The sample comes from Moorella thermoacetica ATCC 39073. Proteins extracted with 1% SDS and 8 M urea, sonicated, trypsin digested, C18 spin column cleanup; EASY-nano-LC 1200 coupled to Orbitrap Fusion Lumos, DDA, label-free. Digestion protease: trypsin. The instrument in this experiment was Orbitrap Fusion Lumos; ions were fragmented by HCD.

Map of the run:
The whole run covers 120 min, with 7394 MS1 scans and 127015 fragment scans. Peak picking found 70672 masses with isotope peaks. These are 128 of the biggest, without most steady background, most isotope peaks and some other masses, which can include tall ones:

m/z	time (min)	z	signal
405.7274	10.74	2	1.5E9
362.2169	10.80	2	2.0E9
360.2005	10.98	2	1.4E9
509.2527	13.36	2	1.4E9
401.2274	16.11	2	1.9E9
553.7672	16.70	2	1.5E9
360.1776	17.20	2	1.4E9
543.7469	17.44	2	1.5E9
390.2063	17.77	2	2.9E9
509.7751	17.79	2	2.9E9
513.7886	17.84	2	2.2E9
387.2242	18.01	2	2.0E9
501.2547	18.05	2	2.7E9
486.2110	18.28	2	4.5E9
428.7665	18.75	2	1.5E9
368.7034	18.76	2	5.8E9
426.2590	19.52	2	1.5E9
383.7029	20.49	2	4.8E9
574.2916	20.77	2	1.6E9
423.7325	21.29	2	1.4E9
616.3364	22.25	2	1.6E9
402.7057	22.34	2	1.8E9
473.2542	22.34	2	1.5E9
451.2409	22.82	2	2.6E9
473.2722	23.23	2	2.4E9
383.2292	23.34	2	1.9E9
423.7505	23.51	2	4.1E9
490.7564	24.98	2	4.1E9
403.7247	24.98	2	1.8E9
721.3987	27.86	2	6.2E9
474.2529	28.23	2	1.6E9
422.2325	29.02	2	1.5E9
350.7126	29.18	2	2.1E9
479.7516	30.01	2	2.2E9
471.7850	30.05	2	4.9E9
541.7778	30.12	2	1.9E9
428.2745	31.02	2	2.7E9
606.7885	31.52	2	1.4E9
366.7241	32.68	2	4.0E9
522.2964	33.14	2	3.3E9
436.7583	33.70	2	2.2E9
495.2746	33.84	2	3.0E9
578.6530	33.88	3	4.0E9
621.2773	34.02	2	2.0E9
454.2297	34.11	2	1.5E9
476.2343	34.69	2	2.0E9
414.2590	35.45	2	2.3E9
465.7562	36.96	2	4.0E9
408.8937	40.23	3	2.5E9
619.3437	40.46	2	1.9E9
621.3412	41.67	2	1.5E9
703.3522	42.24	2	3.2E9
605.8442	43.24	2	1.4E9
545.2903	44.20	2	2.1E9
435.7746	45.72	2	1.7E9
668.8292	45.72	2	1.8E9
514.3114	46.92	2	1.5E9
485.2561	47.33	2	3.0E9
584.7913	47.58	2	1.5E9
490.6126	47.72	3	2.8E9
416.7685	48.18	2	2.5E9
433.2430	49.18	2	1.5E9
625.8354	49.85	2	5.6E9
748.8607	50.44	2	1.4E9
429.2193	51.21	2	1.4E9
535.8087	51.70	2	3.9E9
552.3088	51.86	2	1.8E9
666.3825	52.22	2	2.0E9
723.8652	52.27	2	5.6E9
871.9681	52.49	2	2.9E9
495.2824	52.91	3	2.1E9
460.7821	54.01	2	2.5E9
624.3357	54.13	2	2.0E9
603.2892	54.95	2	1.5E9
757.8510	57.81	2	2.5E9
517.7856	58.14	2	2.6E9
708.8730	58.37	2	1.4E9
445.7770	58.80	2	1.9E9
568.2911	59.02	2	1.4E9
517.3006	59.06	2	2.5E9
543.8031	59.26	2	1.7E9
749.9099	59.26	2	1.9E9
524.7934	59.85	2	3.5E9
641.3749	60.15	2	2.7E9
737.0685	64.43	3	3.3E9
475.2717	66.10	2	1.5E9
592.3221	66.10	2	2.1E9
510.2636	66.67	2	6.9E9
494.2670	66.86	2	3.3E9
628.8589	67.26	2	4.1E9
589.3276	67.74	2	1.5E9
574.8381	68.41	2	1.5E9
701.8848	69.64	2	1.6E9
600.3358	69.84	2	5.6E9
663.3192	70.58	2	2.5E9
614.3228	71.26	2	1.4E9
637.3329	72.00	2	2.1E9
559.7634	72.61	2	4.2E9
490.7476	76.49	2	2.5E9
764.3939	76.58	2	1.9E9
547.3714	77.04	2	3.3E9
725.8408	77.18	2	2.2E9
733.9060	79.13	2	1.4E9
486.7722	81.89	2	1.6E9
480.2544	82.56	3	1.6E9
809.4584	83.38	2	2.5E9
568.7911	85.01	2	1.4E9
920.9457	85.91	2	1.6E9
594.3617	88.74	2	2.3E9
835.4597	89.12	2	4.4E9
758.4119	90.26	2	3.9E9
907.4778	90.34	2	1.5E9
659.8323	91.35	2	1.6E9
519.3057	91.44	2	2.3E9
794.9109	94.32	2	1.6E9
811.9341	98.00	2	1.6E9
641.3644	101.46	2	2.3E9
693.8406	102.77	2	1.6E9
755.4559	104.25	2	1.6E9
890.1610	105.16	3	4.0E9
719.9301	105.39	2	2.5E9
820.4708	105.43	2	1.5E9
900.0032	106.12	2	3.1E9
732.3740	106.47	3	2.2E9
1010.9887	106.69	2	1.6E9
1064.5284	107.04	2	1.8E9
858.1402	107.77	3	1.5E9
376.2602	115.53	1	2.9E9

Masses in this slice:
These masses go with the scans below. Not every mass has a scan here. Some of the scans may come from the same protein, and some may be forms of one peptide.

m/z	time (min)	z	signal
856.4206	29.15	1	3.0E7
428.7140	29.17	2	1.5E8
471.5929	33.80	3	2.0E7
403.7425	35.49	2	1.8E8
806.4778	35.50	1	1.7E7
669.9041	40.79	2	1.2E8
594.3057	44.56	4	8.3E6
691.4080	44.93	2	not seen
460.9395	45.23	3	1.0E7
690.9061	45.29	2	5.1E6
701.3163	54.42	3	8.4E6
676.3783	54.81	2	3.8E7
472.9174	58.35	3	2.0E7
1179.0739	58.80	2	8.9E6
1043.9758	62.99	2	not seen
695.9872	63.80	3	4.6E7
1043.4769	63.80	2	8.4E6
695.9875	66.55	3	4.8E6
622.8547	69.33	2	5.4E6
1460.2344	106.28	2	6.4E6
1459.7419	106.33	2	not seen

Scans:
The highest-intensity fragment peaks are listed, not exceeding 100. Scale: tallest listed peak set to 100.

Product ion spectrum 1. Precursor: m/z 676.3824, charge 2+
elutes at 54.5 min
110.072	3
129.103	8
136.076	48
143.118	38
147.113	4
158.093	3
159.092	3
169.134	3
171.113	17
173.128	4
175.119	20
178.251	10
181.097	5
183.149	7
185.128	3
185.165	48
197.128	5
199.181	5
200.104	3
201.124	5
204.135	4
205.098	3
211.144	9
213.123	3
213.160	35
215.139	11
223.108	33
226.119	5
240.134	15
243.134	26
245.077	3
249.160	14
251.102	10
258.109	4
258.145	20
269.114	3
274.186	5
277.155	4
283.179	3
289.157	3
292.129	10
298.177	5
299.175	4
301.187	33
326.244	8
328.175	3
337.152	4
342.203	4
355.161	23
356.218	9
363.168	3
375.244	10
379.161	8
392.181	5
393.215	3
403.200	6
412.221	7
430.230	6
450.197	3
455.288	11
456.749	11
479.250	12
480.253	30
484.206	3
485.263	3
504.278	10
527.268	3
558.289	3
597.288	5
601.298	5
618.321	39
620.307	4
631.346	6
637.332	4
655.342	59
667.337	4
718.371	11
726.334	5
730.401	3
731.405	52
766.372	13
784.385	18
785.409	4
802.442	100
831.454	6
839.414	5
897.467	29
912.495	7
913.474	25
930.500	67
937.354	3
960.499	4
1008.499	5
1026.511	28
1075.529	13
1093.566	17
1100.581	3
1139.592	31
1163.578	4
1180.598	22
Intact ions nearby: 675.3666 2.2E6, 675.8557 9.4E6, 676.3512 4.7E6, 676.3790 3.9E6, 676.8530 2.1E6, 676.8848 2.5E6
Match: VIIEIEPQEPGK
Posterior probability: 0.90
Protein: Elongation factor G (fusA, Q2RFP4)
Interpreted peaks:
mz,ion
147.113,y1
204.135,y2
301.187,y3
430.230,y4
558.289,y5
655.342,y6
328.175,y6^2
784.385,y7
897.467,y8
1026.511,y9
1139.592,y10
213.160,b2
326.244,b3
455.288,b4
129.103,y1-18
283.179,y3-18
412.221,y4-18
637.332,y6-18
766.372,y7-18
1008.499,y9-18
185.165,a2
337.152,int. EPQ-18
355.161,int. EPQ
356.218,int. IIE
484.206,int. EPQE
485.263,int. IEIE

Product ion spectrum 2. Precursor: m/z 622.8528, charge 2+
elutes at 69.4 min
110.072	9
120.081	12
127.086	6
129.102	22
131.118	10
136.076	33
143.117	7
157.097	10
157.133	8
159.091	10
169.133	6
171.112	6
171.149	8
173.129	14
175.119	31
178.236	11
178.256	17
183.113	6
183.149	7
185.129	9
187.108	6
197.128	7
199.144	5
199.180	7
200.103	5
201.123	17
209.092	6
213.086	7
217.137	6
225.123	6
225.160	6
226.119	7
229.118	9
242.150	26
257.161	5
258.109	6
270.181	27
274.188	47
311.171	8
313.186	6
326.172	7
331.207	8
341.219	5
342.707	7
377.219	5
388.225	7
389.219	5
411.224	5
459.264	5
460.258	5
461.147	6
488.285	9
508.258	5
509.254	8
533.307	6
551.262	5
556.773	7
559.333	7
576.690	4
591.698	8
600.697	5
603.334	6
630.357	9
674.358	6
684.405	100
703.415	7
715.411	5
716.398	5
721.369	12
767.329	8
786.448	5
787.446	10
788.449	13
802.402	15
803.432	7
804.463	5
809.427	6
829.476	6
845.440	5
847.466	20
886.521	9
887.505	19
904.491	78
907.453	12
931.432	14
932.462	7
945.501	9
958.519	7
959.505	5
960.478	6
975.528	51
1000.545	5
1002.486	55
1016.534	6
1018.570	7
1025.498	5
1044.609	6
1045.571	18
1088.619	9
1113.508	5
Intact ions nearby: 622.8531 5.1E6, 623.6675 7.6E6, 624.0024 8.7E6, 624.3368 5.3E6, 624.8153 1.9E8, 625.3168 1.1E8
Match: GVLAGYPVVDVR
Posterior probability: 0.99
Protein: Elongation factor G (fusA, Q2RFP4)
Interpreted peaks:
mz,ion
175.119,y1
274.188,y2
389.219,y3
488.285,y4
684.405,y6
342.707,y6^2
847.466,y7
904.491,y8
975.528,y9
1088.619,y10
157.097,b2
270.181,b3
341.219,b4
257.161,y2-17
129.102,a2
242.150,int. LAG
411.224,int. PVVD
459.264,int. YPVV
136.076,immonium Y

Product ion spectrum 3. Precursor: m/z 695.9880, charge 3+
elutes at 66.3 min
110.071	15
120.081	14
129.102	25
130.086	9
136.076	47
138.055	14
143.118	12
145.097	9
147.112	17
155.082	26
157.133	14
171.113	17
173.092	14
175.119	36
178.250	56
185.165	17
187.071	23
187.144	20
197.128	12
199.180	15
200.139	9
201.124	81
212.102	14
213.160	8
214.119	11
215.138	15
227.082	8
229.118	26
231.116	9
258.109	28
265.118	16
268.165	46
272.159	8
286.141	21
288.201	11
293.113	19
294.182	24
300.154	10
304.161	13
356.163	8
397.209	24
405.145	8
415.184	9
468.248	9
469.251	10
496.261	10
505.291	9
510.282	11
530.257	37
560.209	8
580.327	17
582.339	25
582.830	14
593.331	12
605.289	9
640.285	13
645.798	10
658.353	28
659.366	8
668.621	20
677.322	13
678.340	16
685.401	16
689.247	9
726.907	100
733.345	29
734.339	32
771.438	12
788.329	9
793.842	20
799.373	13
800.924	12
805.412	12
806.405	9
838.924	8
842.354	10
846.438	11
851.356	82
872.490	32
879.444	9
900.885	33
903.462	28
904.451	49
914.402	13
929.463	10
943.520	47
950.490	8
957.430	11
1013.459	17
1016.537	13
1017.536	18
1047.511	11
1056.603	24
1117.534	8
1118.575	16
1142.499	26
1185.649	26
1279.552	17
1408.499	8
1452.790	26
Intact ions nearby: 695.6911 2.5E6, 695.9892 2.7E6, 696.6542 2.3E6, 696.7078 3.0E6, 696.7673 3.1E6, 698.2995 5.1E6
Match: ATLVDGSYHEVDSSEMAFK
Posterior probability: 0.99
Protein: Elongation factor G (fusA, Q2RFP4)
Interpreted peaks:
mz,ion
147.112,y1
294.182,y2
496.261,y4
799.373,y7
914.402,y8
1013.459,y9
1142.499,y10
1279.552,y11
640.285,y11^2
793.842,y14^2
851.356,y15^2
900.885,y16^2
957.430,y17^2
173.092,b2
129.102,y1-18
130.086,y1-17
842.354,y15-18^2
155.082,b2-18
268.165,b3-18
145.097,a2
110.071,immonium H
120.081,immonium F
136.076,immonium Y
Looks chimeric with: DLGEAM(ox)PGIEIATIKPEER (3+), giving y1 175.119, b2 229.118, b3 286.141, y2 304.161, b4 415.184, y4 530.257, y5 658.353, y6 771.438, y8 943.520, y9 1056.603, y10 1185.649

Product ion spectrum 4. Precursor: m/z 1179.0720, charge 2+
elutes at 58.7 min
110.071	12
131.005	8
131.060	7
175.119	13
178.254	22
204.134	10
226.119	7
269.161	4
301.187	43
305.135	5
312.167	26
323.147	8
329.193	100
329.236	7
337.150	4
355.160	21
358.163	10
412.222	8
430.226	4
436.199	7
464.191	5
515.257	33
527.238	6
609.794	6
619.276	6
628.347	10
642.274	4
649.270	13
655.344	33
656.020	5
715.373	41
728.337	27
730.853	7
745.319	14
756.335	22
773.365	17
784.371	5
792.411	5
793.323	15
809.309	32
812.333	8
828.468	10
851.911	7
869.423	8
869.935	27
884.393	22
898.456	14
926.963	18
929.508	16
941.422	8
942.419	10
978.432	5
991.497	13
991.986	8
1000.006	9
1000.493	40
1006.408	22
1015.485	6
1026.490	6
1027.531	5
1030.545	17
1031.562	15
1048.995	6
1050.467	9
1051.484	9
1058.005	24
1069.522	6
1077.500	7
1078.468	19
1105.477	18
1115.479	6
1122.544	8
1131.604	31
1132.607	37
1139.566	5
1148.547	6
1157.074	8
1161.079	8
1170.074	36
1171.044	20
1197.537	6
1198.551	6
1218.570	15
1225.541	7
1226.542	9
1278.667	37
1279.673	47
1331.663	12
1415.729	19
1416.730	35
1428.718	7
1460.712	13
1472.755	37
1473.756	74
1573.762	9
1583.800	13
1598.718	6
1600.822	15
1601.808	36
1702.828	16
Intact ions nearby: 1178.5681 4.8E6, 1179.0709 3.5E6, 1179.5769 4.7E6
Match: IEDFGGHQGHFTTTISLGEPGR picked at isotope +1
Posterior probability: 0.90
Protein: 4Fe-4S ferredoxin, iron-sulfur binding protein (Moth_1194, Q2RJ81)
Interpreted peaks:
mz,ion
175.119,y1
329.193,y3
515.257,y5
628.347,y6
715.373,y7
828.468,y8
929.508,y9
1030.545,y10
1131.604,y11
1278.667,y12
1415.729,y13
1472.755,y14
1600.822,y15
1000.006,y19^2
358.163,b3
619.276,b6
756.335,b7
884.393,b8
941.422,b9
1078.468,b10
1225.541,b11
312.167,y3-17
1583.800,y15-17
991.497,y19-17^2
1048.995,y20-17^2
728.337,a7
1170.074,precursor-17^2
323.147,int. GHQ
110.071,immonium H
942.419,b9 13C
1132.607,y11 13C
1226.542,b11 13C
1279.673,y12 13C
1416.730,y13 13C
1473.756,y14 13C
Looks chimeric with: (pyro)-QTGGHGQYGHVIIEIEPQEPGK (2+), giving y2 204.134, y3 301.187, b5 464.191, b7 649.270, y6 655.344, b8 812.333, b11 1105.477, b12 1218.570, b16 1702.828

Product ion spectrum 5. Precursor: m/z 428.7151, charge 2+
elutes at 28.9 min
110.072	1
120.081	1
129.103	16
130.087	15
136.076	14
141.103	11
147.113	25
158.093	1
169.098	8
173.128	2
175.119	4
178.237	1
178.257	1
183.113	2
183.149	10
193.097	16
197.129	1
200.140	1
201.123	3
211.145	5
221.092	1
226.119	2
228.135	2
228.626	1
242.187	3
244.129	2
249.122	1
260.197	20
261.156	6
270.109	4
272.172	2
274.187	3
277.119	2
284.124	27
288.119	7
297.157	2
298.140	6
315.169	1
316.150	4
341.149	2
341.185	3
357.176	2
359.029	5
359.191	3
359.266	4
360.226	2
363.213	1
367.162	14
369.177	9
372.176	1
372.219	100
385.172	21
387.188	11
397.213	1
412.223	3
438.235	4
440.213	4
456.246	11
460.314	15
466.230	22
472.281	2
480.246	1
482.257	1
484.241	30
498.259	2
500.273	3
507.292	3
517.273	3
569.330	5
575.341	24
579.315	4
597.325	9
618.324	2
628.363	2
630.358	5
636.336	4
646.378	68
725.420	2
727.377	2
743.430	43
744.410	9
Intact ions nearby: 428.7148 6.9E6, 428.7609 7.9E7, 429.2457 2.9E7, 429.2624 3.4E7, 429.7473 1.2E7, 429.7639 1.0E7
Match: GYEFVNK
Posterior probability: 0.90
Protein: Elongation factor G (fusA, Q2RFP4)
Interpreted peaks:
mz,ion
147.113,y1
261.156,y2
360.226,y3
507.292,y4
636.336,y5
221.092,b2
129.103,y1-18
130.087,y1-17
244.129,y2-17
618.324,y5-18
193.097,a2
120.081,immonium F
136.076,immonium Y
Looks chimeric with: LPADTVIK (2+), giving b2 211.145, y2 260.197, y3 359.266, y4 460.314, b5 498.259, y5 575.341, b6 597.325, y6 646.378, y7 743.430

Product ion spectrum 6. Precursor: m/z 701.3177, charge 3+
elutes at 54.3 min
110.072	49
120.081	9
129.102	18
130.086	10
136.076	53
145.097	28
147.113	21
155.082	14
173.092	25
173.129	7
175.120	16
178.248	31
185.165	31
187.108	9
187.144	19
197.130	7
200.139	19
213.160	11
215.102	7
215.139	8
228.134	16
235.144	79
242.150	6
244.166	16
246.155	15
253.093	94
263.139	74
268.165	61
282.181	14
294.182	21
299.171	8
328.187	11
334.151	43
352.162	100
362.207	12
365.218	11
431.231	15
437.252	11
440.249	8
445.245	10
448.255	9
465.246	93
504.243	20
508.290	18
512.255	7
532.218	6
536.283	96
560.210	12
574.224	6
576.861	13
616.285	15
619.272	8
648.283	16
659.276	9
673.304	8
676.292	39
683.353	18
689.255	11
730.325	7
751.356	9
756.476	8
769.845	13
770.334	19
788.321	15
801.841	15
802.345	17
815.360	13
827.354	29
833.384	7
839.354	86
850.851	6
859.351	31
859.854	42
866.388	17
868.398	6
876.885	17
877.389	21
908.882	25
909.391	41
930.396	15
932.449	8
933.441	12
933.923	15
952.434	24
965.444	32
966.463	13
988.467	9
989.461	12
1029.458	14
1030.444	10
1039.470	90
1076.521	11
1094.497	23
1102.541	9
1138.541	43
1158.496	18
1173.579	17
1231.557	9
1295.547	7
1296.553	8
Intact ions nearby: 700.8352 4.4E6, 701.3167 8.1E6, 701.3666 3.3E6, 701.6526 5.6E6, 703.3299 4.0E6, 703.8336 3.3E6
Relative to scan 3, the neutral mass is about 15.99 Da heavier. The peaks in common include that scan's b2, y1 and y2. Moved by the same mass: scan 3's y4 to 512.255, y7 to 815.360, y8 to 930.396, y9 to 1029.458, y10 to 1158.496.
Match: ATLVDGSYHEVDSSEM(ox)AFK
Posterior probability: 0.99
Protein: Elongation factor G (fusA, Q2RFP4)
Interpreted peaks:
mz,ion
147.113,y1
294.182,y2
365.218,y3
512.255,y4
815.360,y7
930.396,y8
1029.458,y9
1158.496,y10
1295.547,y11
648.283,y11^2
801.841,y14^2
859.351,y15^2
908.882,y16^2
173.092,b2
129.102,y1-18
130.086,y1-17
448.255,y4-64
866.388,y8-64
1094.497,y10-64
1231.557,y11-64
616.285,y11-64^2
769.845,y14-64^2
827.354,y15-64^2
850.851,y15-17^2
876.885,y16-64^2
155.082,b2-18
268.165,b3-18
145.097,a2
328.187,int. LVD
110.072,immonium H
120.081,immonium F
136.076,immonium Y
802.345,y14^2 13C
859.854,y15^2 13C
877.389,y16-64^2 13C
909.391,y16^2 13C
1296.553,y11 13C
Looks chimeric with: VYVSIYGDEEAR (2+), giving y1 175.120, y2 246.155, b2 263.139, b3 362.207, y4 504.243, y5 619.272, y6 676.292, y7 839.354, y8 952.434, y9 1039.470, y10 1138.541

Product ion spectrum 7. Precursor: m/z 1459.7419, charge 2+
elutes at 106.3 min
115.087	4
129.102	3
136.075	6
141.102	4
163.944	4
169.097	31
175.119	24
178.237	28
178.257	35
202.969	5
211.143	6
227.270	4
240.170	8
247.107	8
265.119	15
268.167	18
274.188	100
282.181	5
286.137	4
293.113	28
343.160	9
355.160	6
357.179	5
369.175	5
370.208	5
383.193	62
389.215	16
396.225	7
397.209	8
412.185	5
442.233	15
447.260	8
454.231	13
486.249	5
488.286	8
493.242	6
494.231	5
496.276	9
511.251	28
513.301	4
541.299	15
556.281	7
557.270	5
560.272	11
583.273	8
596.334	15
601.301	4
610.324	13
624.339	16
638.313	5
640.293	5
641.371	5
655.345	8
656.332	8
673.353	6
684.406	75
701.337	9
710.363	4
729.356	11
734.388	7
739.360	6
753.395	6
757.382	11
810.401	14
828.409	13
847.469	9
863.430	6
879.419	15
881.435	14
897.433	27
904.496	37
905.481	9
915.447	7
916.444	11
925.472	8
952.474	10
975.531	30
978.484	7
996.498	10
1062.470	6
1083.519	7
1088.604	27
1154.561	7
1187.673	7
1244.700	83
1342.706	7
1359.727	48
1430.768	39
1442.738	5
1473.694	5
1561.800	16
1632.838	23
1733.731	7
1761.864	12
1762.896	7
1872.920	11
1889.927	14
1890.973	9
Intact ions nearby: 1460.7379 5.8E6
Relative to scan 2, the neutral mass is about 1673.78 Da heavier. Shared peaks include that scan's y2, y3, y4, y6, y7, y8, y9 and y10.
Match: EYIPAVDAGIQEAMAN(deam)GVLAGYPVVDVR
Posterior probability: 0.99
Protein: Elongation factor G (fusA, Q2RFP4)
Interpreted peaks:
mz,ion
175.119,y1
274.188,y2
389.215,y3
488.286,y4
684.406,y6
847.469,y7
904.496,y8
975.531,y9
1088.604,y10
1187.673,y11
1244.700,y12
1359.727,y13
1430.768,y14
1561.800,y15
1632.838,y16
1761.864,y17
881.435,y17^2
1889.927,y18
293.113,b2
673.353,b6
916.444,b9
1342.706,y13-17
1872.920,y18-17
556.281,b5-18
655.345,b6-18
265.119,a2
141.102,int. PA-28
169.097,int. PA
211.143,int. IP
268.167,int. PAV
282.181,int. IPA
343.160,int. VDAG
357.179,int. AVDA
370.208,int. AGIQ
383.193,int. PAVD
442.233,int. IQEA
454.231,int. PAVDA
511.251,int. PAVDAG
136.075,immonium Y

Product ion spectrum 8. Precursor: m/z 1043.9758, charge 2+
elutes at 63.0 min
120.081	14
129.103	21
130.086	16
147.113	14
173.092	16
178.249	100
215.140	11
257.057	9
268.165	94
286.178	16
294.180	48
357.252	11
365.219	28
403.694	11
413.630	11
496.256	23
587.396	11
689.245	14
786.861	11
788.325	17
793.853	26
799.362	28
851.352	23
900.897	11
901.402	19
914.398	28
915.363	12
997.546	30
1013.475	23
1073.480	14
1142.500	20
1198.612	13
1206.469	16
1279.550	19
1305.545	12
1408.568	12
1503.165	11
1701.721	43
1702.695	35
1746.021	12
Match: ATLVDGSYHEVDSSEMAFK picked at isotope +1
Posterior probability: 0.99
Protein: Elongation factor G (fusA, Q2RFP4)
Interpreted peaks:
mz,ion
147.113,y1
294.180,y2
365.219,y3
496.256,y4
799.362,y7
914.398,y8
1013.475,y9
1142.500,y10
1279.550,y11
793.853,y14^2
1701.721,y15
851.352,y15^2
900.897,y16^2
173.092,b2
286.178,b3
1073.480,b10
129.103,y1-18
130.086,y1-17
268.165,b3-18
215.140,int. TL
120.081,immonium F
901.402,y16^2 13C

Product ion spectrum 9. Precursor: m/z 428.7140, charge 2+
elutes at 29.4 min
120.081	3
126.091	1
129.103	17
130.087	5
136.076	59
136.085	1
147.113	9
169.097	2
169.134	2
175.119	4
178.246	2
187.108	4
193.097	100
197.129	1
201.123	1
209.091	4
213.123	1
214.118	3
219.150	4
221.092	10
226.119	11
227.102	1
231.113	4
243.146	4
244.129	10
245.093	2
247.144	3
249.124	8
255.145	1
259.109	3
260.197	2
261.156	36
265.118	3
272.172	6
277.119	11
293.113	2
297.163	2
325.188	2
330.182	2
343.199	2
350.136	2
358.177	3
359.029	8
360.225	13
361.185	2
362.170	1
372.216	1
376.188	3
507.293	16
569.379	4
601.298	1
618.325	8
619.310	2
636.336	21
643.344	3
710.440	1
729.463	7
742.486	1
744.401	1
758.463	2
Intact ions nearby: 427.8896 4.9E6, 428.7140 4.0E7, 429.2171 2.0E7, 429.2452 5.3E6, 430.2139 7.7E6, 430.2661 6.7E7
The same precursor as scan 5 and at about the same time. The peaks in common include scan 5's b2, y1, y2, y3, y4 and y5.
Match: GYEFVNK
Posterior probability: 0.99
Protein: Elongation factor G (fusA, Q2RFP4)
Interpreted peaks:
mz,ion
147.113,y1
261.156,y2
360.225,y3
507.293,y4
636.336,y5
221.092,b2
350.136,b3
129.103,y1-18
130.087,y1-17
243.146,y2-18
244.129,y2-17
343.199,y3-17
618.325,y5-18
619.310,y5-17
193.097,a2
214.118,int. VN
219.150,int. FV-28
247.144,int. FV
249.124,int. EF-28
259.109,int. EF-18
265.118,int. YE-28
277.119,int. EF
293.113,int. YE
358.177,int. EFV-18
361.185,int. FVN
376.188,int. EFV
120.081,immonium F
136.076,immonium Y

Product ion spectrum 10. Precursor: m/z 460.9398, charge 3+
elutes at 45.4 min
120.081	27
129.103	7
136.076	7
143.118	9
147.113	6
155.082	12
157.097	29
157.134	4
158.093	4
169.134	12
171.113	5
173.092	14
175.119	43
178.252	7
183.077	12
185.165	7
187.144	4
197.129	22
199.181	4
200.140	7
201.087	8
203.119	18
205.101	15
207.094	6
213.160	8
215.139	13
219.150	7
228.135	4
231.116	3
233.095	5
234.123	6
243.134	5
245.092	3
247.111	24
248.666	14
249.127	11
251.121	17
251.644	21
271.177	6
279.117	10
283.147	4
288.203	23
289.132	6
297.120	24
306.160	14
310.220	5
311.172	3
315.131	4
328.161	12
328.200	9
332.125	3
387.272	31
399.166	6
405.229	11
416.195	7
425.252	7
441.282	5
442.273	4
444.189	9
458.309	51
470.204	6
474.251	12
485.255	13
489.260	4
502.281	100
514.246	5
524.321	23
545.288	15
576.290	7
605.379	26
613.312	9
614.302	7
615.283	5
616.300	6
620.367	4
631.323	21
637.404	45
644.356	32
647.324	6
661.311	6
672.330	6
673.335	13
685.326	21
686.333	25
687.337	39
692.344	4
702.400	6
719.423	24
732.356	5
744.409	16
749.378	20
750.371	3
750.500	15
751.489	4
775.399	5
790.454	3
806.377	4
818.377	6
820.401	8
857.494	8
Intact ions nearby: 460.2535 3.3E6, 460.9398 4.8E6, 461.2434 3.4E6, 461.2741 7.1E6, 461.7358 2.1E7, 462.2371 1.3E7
Match: KAQPVLLEPVMR
Posterior probability: 0.99
Protein: Elongation factor G (fusA, Q2RFP4)
Interpreted peaks:
mz,ion
175.119,y1
306.160,y2
405.229,y3
203.119,y3^2
502.281,y4
251.644,y4^2
631.323,y5
744.409,y6
857.494,y7
200.140,b2
328.200,b3
425.252,b4
524.321,b5
637.404,b6
158.093,y1-17
289.132,y2-17
485.255,y4-17
243.134,y4-17^2
613.312,y5-18
614.302,y5-17
311.172,b3-17
Looks chimeric with: EANFAVLR (2+), giving b2 201.087, y2 288.203, b3 315.131, y3 387.272, y4 458.309, y5 605.379, y6 719.423, y7 790.454

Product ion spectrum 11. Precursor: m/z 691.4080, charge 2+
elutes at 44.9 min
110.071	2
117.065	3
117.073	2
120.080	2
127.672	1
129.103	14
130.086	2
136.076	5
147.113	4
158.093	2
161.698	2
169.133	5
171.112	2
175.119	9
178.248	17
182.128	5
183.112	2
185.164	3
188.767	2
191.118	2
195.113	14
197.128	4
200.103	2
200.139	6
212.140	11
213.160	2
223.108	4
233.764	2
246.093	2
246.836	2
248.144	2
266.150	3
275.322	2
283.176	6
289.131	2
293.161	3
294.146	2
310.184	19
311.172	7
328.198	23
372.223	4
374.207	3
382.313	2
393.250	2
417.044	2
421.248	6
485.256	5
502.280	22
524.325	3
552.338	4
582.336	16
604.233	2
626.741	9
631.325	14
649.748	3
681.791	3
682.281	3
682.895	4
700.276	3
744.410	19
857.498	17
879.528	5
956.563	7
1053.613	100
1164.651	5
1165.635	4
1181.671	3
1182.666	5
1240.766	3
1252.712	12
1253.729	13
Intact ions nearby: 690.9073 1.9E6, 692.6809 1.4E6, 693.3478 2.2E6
Match: KAQPVLLEPVMR picked at isotope +1
Posterior probability: 0.99
Protein: Elongation factor G (fusA, Q2RFP4)
Interpreted peaks:
mz,ion
175.119,y1
502.280,y4
631.325,y5
744.410,y6
857.498,y7
956.563,y8
1053.613,y9
1181.671,y10
1252.712,y11
200.139,b2
328.198,b3
524.325,b5
879.528,b8
158.093,y1-17
289.131,y2-17
485.256,y4-17
1164.651,y10-17
582.336,y10-18^2
182.128,b2-18
183.112,b2-17
310.184,b3-18
311.172,b3-17
169.133,int. PV-28
185.164,int. VL-28
197.128,int. PV
200.103,int. AQ
213.160,int. VL
552.338,int. PVLLE
1182.666,y10 13C

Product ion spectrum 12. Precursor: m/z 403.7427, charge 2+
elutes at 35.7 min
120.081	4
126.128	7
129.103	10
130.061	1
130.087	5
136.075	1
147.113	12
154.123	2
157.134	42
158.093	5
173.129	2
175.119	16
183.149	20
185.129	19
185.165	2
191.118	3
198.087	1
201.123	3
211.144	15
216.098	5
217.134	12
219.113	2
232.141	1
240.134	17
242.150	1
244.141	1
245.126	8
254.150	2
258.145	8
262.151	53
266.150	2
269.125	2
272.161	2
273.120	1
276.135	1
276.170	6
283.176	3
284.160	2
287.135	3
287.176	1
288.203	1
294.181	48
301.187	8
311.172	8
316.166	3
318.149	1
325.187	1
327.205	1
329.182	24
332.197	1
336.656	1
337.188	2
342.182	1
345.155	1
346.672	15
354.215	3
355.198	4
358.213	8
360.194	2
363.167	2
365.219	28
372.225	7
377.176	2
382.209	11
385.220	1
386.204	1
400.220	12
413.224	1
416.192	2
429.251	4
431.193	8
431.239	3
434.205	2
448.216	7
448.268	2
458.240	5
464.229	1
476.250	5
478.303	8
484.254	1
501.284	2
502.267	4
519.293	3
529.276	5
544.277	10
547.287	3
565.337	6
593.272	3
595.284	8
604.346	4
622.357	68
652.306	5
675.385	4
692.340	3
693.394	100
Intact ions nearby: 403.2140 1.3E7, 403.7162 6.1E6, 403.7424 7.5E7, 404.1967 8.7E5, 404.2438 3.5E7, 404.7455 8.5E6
Match: IAGSLAFK
Posterior probability: 0.99
Protein: Elongation factor G (fusA, Q2RFP4)
Interpreted peaks:
mz,ion
147.113,y1
294.181,y2
365.219,y3
478.303,y4
565.337,y5
622.357,y6
693.394,y7
185.129,b2
242.150,b3
329.182,b4
129.103,y1-18
130.087,y1-17
276.170,y2-18
604.346,y6-18
675.385,y7-18
311.172,b4-18
157.134,a2
301.187,a4
173.129,int. SL-28
191.118,int. AF-28
198.087,int. AGS-18
201.123,int. SL
216.098,int. AGS
219.113,int. AF
240.134,int. GSL-18
254.150,int. SLA-18
258.145,int. GSL
272.161,int. SLA
332.197,int. LAF
120.081,immonium F

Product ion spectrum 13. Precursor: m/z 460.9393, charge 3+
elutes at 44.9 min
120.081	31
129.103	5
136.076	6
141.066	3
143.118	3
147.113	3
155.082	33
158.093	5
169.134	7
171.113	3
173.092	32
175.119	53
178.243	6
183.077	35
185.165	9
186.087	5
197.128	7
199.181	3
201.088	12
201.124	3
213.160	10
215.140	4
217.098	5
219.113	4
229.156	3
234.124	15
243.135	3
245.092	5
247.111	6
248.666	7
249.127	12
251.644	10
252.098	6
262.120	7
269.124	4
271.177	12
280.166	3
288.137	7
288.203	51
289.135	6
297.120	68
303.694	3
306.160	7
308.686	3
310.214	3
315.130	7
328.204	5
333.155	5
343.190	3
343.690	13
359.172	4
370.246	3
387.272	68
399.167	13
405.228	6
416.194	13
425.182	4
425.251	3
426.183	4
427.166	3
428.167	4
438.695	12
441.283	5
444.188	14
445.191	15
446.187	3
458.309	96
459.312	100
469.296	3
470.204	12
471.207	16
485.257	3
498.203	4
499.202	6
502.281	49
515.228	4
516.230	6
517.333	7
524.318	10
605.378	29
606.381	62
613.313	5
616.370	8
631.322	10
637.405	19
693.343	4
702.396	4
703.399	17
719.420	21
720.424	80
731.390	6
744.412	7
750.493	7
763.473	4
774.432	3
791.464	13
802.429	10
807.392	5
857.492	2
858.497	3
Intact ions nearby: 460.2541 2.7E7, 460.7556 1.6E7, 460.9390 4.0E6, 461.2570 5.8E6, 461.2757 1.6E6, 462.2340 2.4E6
Same precursor as scan 10 and at about the same time. Recurring here: scan 10's y1, y2, y3, y4, y4^2, y5, y6 and y7.
Match: KAQPVLLEPVMR
Posterior probability: 0.99
Protein: Elongation factor G (fusA, Q2RFP4)
Interpreted peaks:
mz,ion
175.119,y1
306.160,y2
405.228,y3
502.281,y4
251.644,y4^2
631.322,y5
744.412,y6
857.492,y7
425.251,b4
524.318,b5
637.405,b6
750.493,b7
158.093,y1-17
289.135,y2-17
485.257,y4-17
613.313,y5-18
Looks chimeric with: EANFAVLR (2+), giving b2 201.088, y2 288.203, b3 315.130, y3 387.272, y4 458.309, y5 605.378, y6 719.420

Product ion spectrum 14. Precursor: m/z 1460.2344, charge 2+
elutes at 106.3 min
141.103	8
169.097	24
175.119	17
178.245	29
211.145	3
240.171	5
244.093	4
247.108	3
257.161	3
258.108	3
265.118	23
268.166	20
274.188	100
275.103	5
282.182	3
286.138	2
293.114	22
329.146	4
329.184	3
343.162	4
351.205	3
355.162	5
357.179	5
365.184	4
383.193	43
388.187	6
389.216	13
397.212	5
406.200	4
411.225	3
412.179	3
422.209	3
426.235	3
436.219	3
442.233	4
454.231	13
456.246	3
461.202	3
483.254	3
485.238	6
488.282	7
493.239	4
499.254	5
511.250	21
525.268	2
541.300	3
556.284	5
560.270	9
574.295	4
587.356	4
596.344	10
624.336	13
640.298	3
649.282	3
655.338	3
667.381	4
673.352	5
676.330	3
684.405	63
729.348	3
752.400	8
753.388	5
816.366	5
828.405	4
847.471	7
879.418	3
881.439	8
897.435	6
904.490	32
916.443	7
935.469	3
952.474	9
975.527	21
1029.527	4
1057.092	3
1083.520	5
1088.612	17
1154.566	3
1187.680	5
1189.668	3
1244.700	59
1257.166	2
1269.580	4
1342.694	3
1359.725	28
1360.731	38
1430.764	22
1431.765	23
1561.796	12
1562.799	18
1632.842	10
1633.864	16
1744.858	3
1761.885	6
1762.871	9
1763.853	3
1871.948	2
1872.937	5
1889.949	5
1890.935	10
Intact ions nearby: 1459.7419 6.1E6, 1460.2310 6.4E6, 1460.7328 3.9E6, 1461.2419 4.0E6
Match: EYIPAVDAGIQEAMAN(deam)GVLAGYPVVDVR picked at isotope +1
Posterior probability: 0.90
Protein: Elongation factor G (fusA, Q2RFP4)
Interpreted peaks:
mz,ion
175.119,y1
274.188,y2
389.216,y3
488.282,y4
587.356,y5
684.405,y6
847.471,y7
904.490,y8
975.527,y9
1088.612,y10
1187.680,y11
1244.700,y12
1359.725,y13
1430.764,y14
1561.796,y15
1632.842,y16
1761.885,y17
881.439,y17^2
1889.949,y18
293.114,b2
406.200,b3
673.352,b6
916.443,b9
1029.527,b10
257.161,y2-17
667.381,y6-17
1342.694,y13-17
1744.858,y17-17
1871.948,y18-18
275.103,b2-18
388.187,b3-18
485.238,b4-18
265.118,a2
141.103,int. PA-28
169.097,int. PA
211.145,int. IP
244.093,int. DAG
258.108,int. QE
268.166,int. PAV
282.182,int. IPA
286.138,int. AVD
329.146,int. QEA
343.162,int. VDAG
357.179,int. AVDA
383.193,int. PAVD
411.225,int. PVVD
442.233,int. IQEA
454.231,int. PAVDA
511.250,int. PAVDAG
1360.731,y13 13C
1431.765,y14 13C
1562.799,y15 13C
1872.937,y18-18 13C

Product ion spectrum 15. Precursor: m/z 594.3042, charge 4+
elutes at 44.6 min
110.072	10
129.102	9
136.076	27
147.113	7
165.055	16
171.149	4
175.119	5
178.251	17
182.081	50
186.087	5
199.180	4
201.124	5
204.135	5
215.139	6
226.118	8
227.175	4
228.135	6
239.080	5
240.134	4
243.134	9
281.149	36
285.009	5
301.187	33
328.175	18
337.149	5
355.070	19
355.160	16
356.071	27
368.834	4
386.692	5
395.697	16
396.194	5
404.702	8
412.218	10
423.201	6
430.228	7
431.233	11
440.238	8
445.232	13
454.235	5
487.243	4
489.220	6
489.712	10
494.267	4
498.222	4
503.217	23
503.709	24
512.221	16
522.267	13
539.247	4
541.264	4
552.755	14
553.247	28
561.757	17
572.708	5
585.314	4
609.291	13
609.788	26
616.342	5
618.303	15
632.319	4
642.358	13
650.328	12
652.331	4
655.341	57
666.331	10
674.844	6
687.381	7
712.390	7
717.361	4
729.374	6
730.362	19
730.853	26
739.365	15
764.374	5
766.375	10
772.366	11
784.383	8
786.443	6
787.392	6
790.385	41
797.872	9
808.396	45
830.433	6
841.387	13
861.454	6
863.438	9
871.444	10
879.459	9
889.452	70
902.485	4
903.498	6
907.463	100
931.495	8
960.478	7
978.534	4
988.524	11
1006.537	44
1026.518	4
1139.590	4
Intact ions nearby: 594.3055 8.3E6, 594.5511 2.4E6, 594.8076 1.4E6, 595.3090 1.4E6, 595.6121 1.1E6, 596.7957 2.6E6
Against scan 1, the neutral mass is about 1022.44 Da heavier. Recurring here: scan 1's y2, y3, y4, y6, y6^2, y7, y9 and y10.
Match: QTGGHGQYGHVIIEIEPQEPGK
Posterior probability: 0.90
Protein: Elongation factor G (fusA, Q2RFP4)
Interpreted peaks:
mz,ion
147.113,y1
204.135,y2
301.187,y3
430.228,y4
655.341,y6
328.175,y6^2
784.383,y7
1026.518,y9
1139.590,y10
512.221,b10^2
561.757,b11^2
618.303,b12^2
674.844,b13^2
739.365,b14^2
129.102,y1-18
412.218,y4-18
541.264,y5-17
766.375,y7-18
879.459,y8-18
440.238,y8-18^2
503.217,b10-18^2
503.709,b10-17^2
552.755,b11-18^2
553.247,b11-17^2
609.291,b12-18^2
609.788,b12-17^2
666.331,b13-17^2
730.362,b14-18^2
730.853,b14-17^2
787.392,b15-17^2
337.149,int. EPQ-18
355.160,int. EPQ
110.072,immonium H
136.076,immonium Y

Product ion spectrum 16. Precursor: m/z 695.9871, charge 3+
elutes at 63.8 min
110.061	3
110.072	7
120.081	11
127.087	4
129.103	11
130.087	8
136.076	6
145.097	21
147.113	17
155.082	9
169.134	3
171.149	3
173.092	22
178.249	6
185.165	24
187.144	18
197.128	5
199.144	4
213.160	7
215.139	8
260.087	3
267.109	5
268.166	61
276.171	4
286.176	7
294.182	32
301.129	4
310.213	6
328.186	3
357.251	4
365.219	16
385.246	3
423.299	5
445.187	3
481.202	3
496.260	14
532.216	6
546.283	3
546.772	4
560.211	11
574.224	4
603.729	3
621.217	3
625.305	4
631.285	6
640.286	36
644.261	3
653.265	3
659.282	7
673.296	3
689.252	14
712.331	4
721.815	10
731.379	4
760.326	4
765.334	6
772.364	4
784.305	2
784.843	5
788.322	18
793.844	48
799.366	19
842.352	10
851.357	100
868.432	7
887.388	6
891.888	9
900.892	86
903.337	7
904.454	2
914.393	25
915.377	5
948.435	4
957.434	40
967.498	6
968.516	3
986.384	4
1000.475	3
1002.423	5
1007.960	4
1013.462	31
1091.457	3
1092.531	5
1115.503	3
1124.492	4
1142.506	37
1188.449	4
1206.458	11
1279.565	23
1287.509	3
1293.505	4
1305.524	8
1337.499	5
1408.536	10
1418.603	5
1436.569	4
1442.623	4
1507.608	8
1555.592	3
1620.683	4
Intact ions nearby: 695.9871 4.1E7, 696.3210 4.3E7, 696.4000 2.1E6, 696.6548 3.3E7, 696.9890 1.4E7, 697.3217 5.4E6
The same precursor as scan 3, but 3 min earlier. The peaks in common include that scan's y9, y10, y11, y11^2, y14^2, y15^2, y16^2 and y17^2.
Match: ATLVDGSYHEVDSSEMAFK
Posterior probability: 0.99
Protein: Elongation factor G (fusA, Q2RFP4)
Interpreted peaks:
mz,ion
147.113,y1
294.182,y2
365.219,y3
496.260,y4
625.305,y5
712.331,y6
799.366,y7
914.393,y8
1013.462,y9
1142.506,y10
1279.565,y11
640.286,y11^2
1442.623,y12
721.815,y12^2
765.334,y13^2
793.844,y14^2
851.357,y15^2
900.892,y16^2
957.434,y17^2
1007.960,y18^2
173.092,b2
286.176,b3
385.246,b4
129.103,y1-18
130.087,y1-17
276.171,y2-18
1124.492,y10-18
631.285,y11-18^2
784.843,y14-18^2
842.352,y15-18^2
891.888,y16-18^2
948.435,y17-18^2
155.082,b2-18
268.166,b3-18
145.097,a2
357.251,a4
185.165,int. LV-28
187.144,int. TL-28
197.128,int. TL-18
213.160,int. LV
215.139,int. TL
260.087,int. DGS
267.109,int. HE
301.129,int. YH
328.186,int. LVD
445.187,int. GSYH
481.202,int. HEVD
110.072,immonium H
120.081,immonium F
136.076,immonium Y

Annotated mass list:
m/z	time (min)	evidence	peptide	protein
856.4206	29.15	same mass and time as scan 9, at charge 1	GYEFVNK	fusA
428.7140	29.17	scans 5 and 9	GYEFVNK	fusA
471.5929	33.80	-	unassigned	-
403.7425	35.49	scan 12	IAGSLAFK	fusA
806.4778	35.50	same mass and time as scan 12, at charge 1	IAGSLAFK	fusA
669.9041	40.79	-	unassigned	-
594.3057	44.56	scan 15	QTGGHGQYGHVIIEIEPQEPGK	fusA
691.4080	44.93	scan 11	KAQPVLLEPVMR picked at isotope +1	fusA
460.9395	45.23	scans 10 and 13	KAQPVLLEPVMR	fusA
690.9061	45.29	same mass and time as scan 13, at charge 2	KAQPVLLEPVMR	fusA
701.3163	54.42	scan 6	ATLVDGSYHEVDSSEM(ox)AFK	fusA
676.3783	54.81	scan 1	VIIEIEPQEPGK	fusA
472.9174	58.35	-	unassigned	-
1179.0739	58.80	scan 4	IEDFGGHQGHFTTTISLGEPGR picked at isotope +1	4Fe-4S ferredoxin, iron-sulfur binding protein (Q2RJ81)
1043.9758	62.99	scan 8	ATLVDGSYHEVDSSEMAFK picked at isotope +1	fusA
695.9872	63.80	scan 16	ATLVDGSYHEVDSSEMAFK	fusA
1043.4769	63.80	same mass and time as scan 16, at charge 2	ATLVDGSYHEVDSSEMAFK	fusA
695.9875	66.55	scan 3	ATLVDGSYHEVDSSEMAFK	fusA
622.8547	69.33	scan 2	GVLAGYPVVDVR	fusA
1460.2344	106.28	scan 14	EYIPAVDAGIQEAMAN(deam)GVLAGYPVVDVR picked at isotope +1	fusA
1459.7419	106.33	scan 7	EYIPAVDAGIQEAMAN(deam)GVLAGYPVVDVR	fusA

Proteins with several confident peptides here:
- Scans 1, 2, 3, 5, 6, 7, 8, 9, 10, 11, 12, 13, 14, 15 and 16: 8 peptides of Elongation factor G (fusA, Q2RFP4). These scans cover residues 498-526, 535-589 and 594-605 of its 692 residues.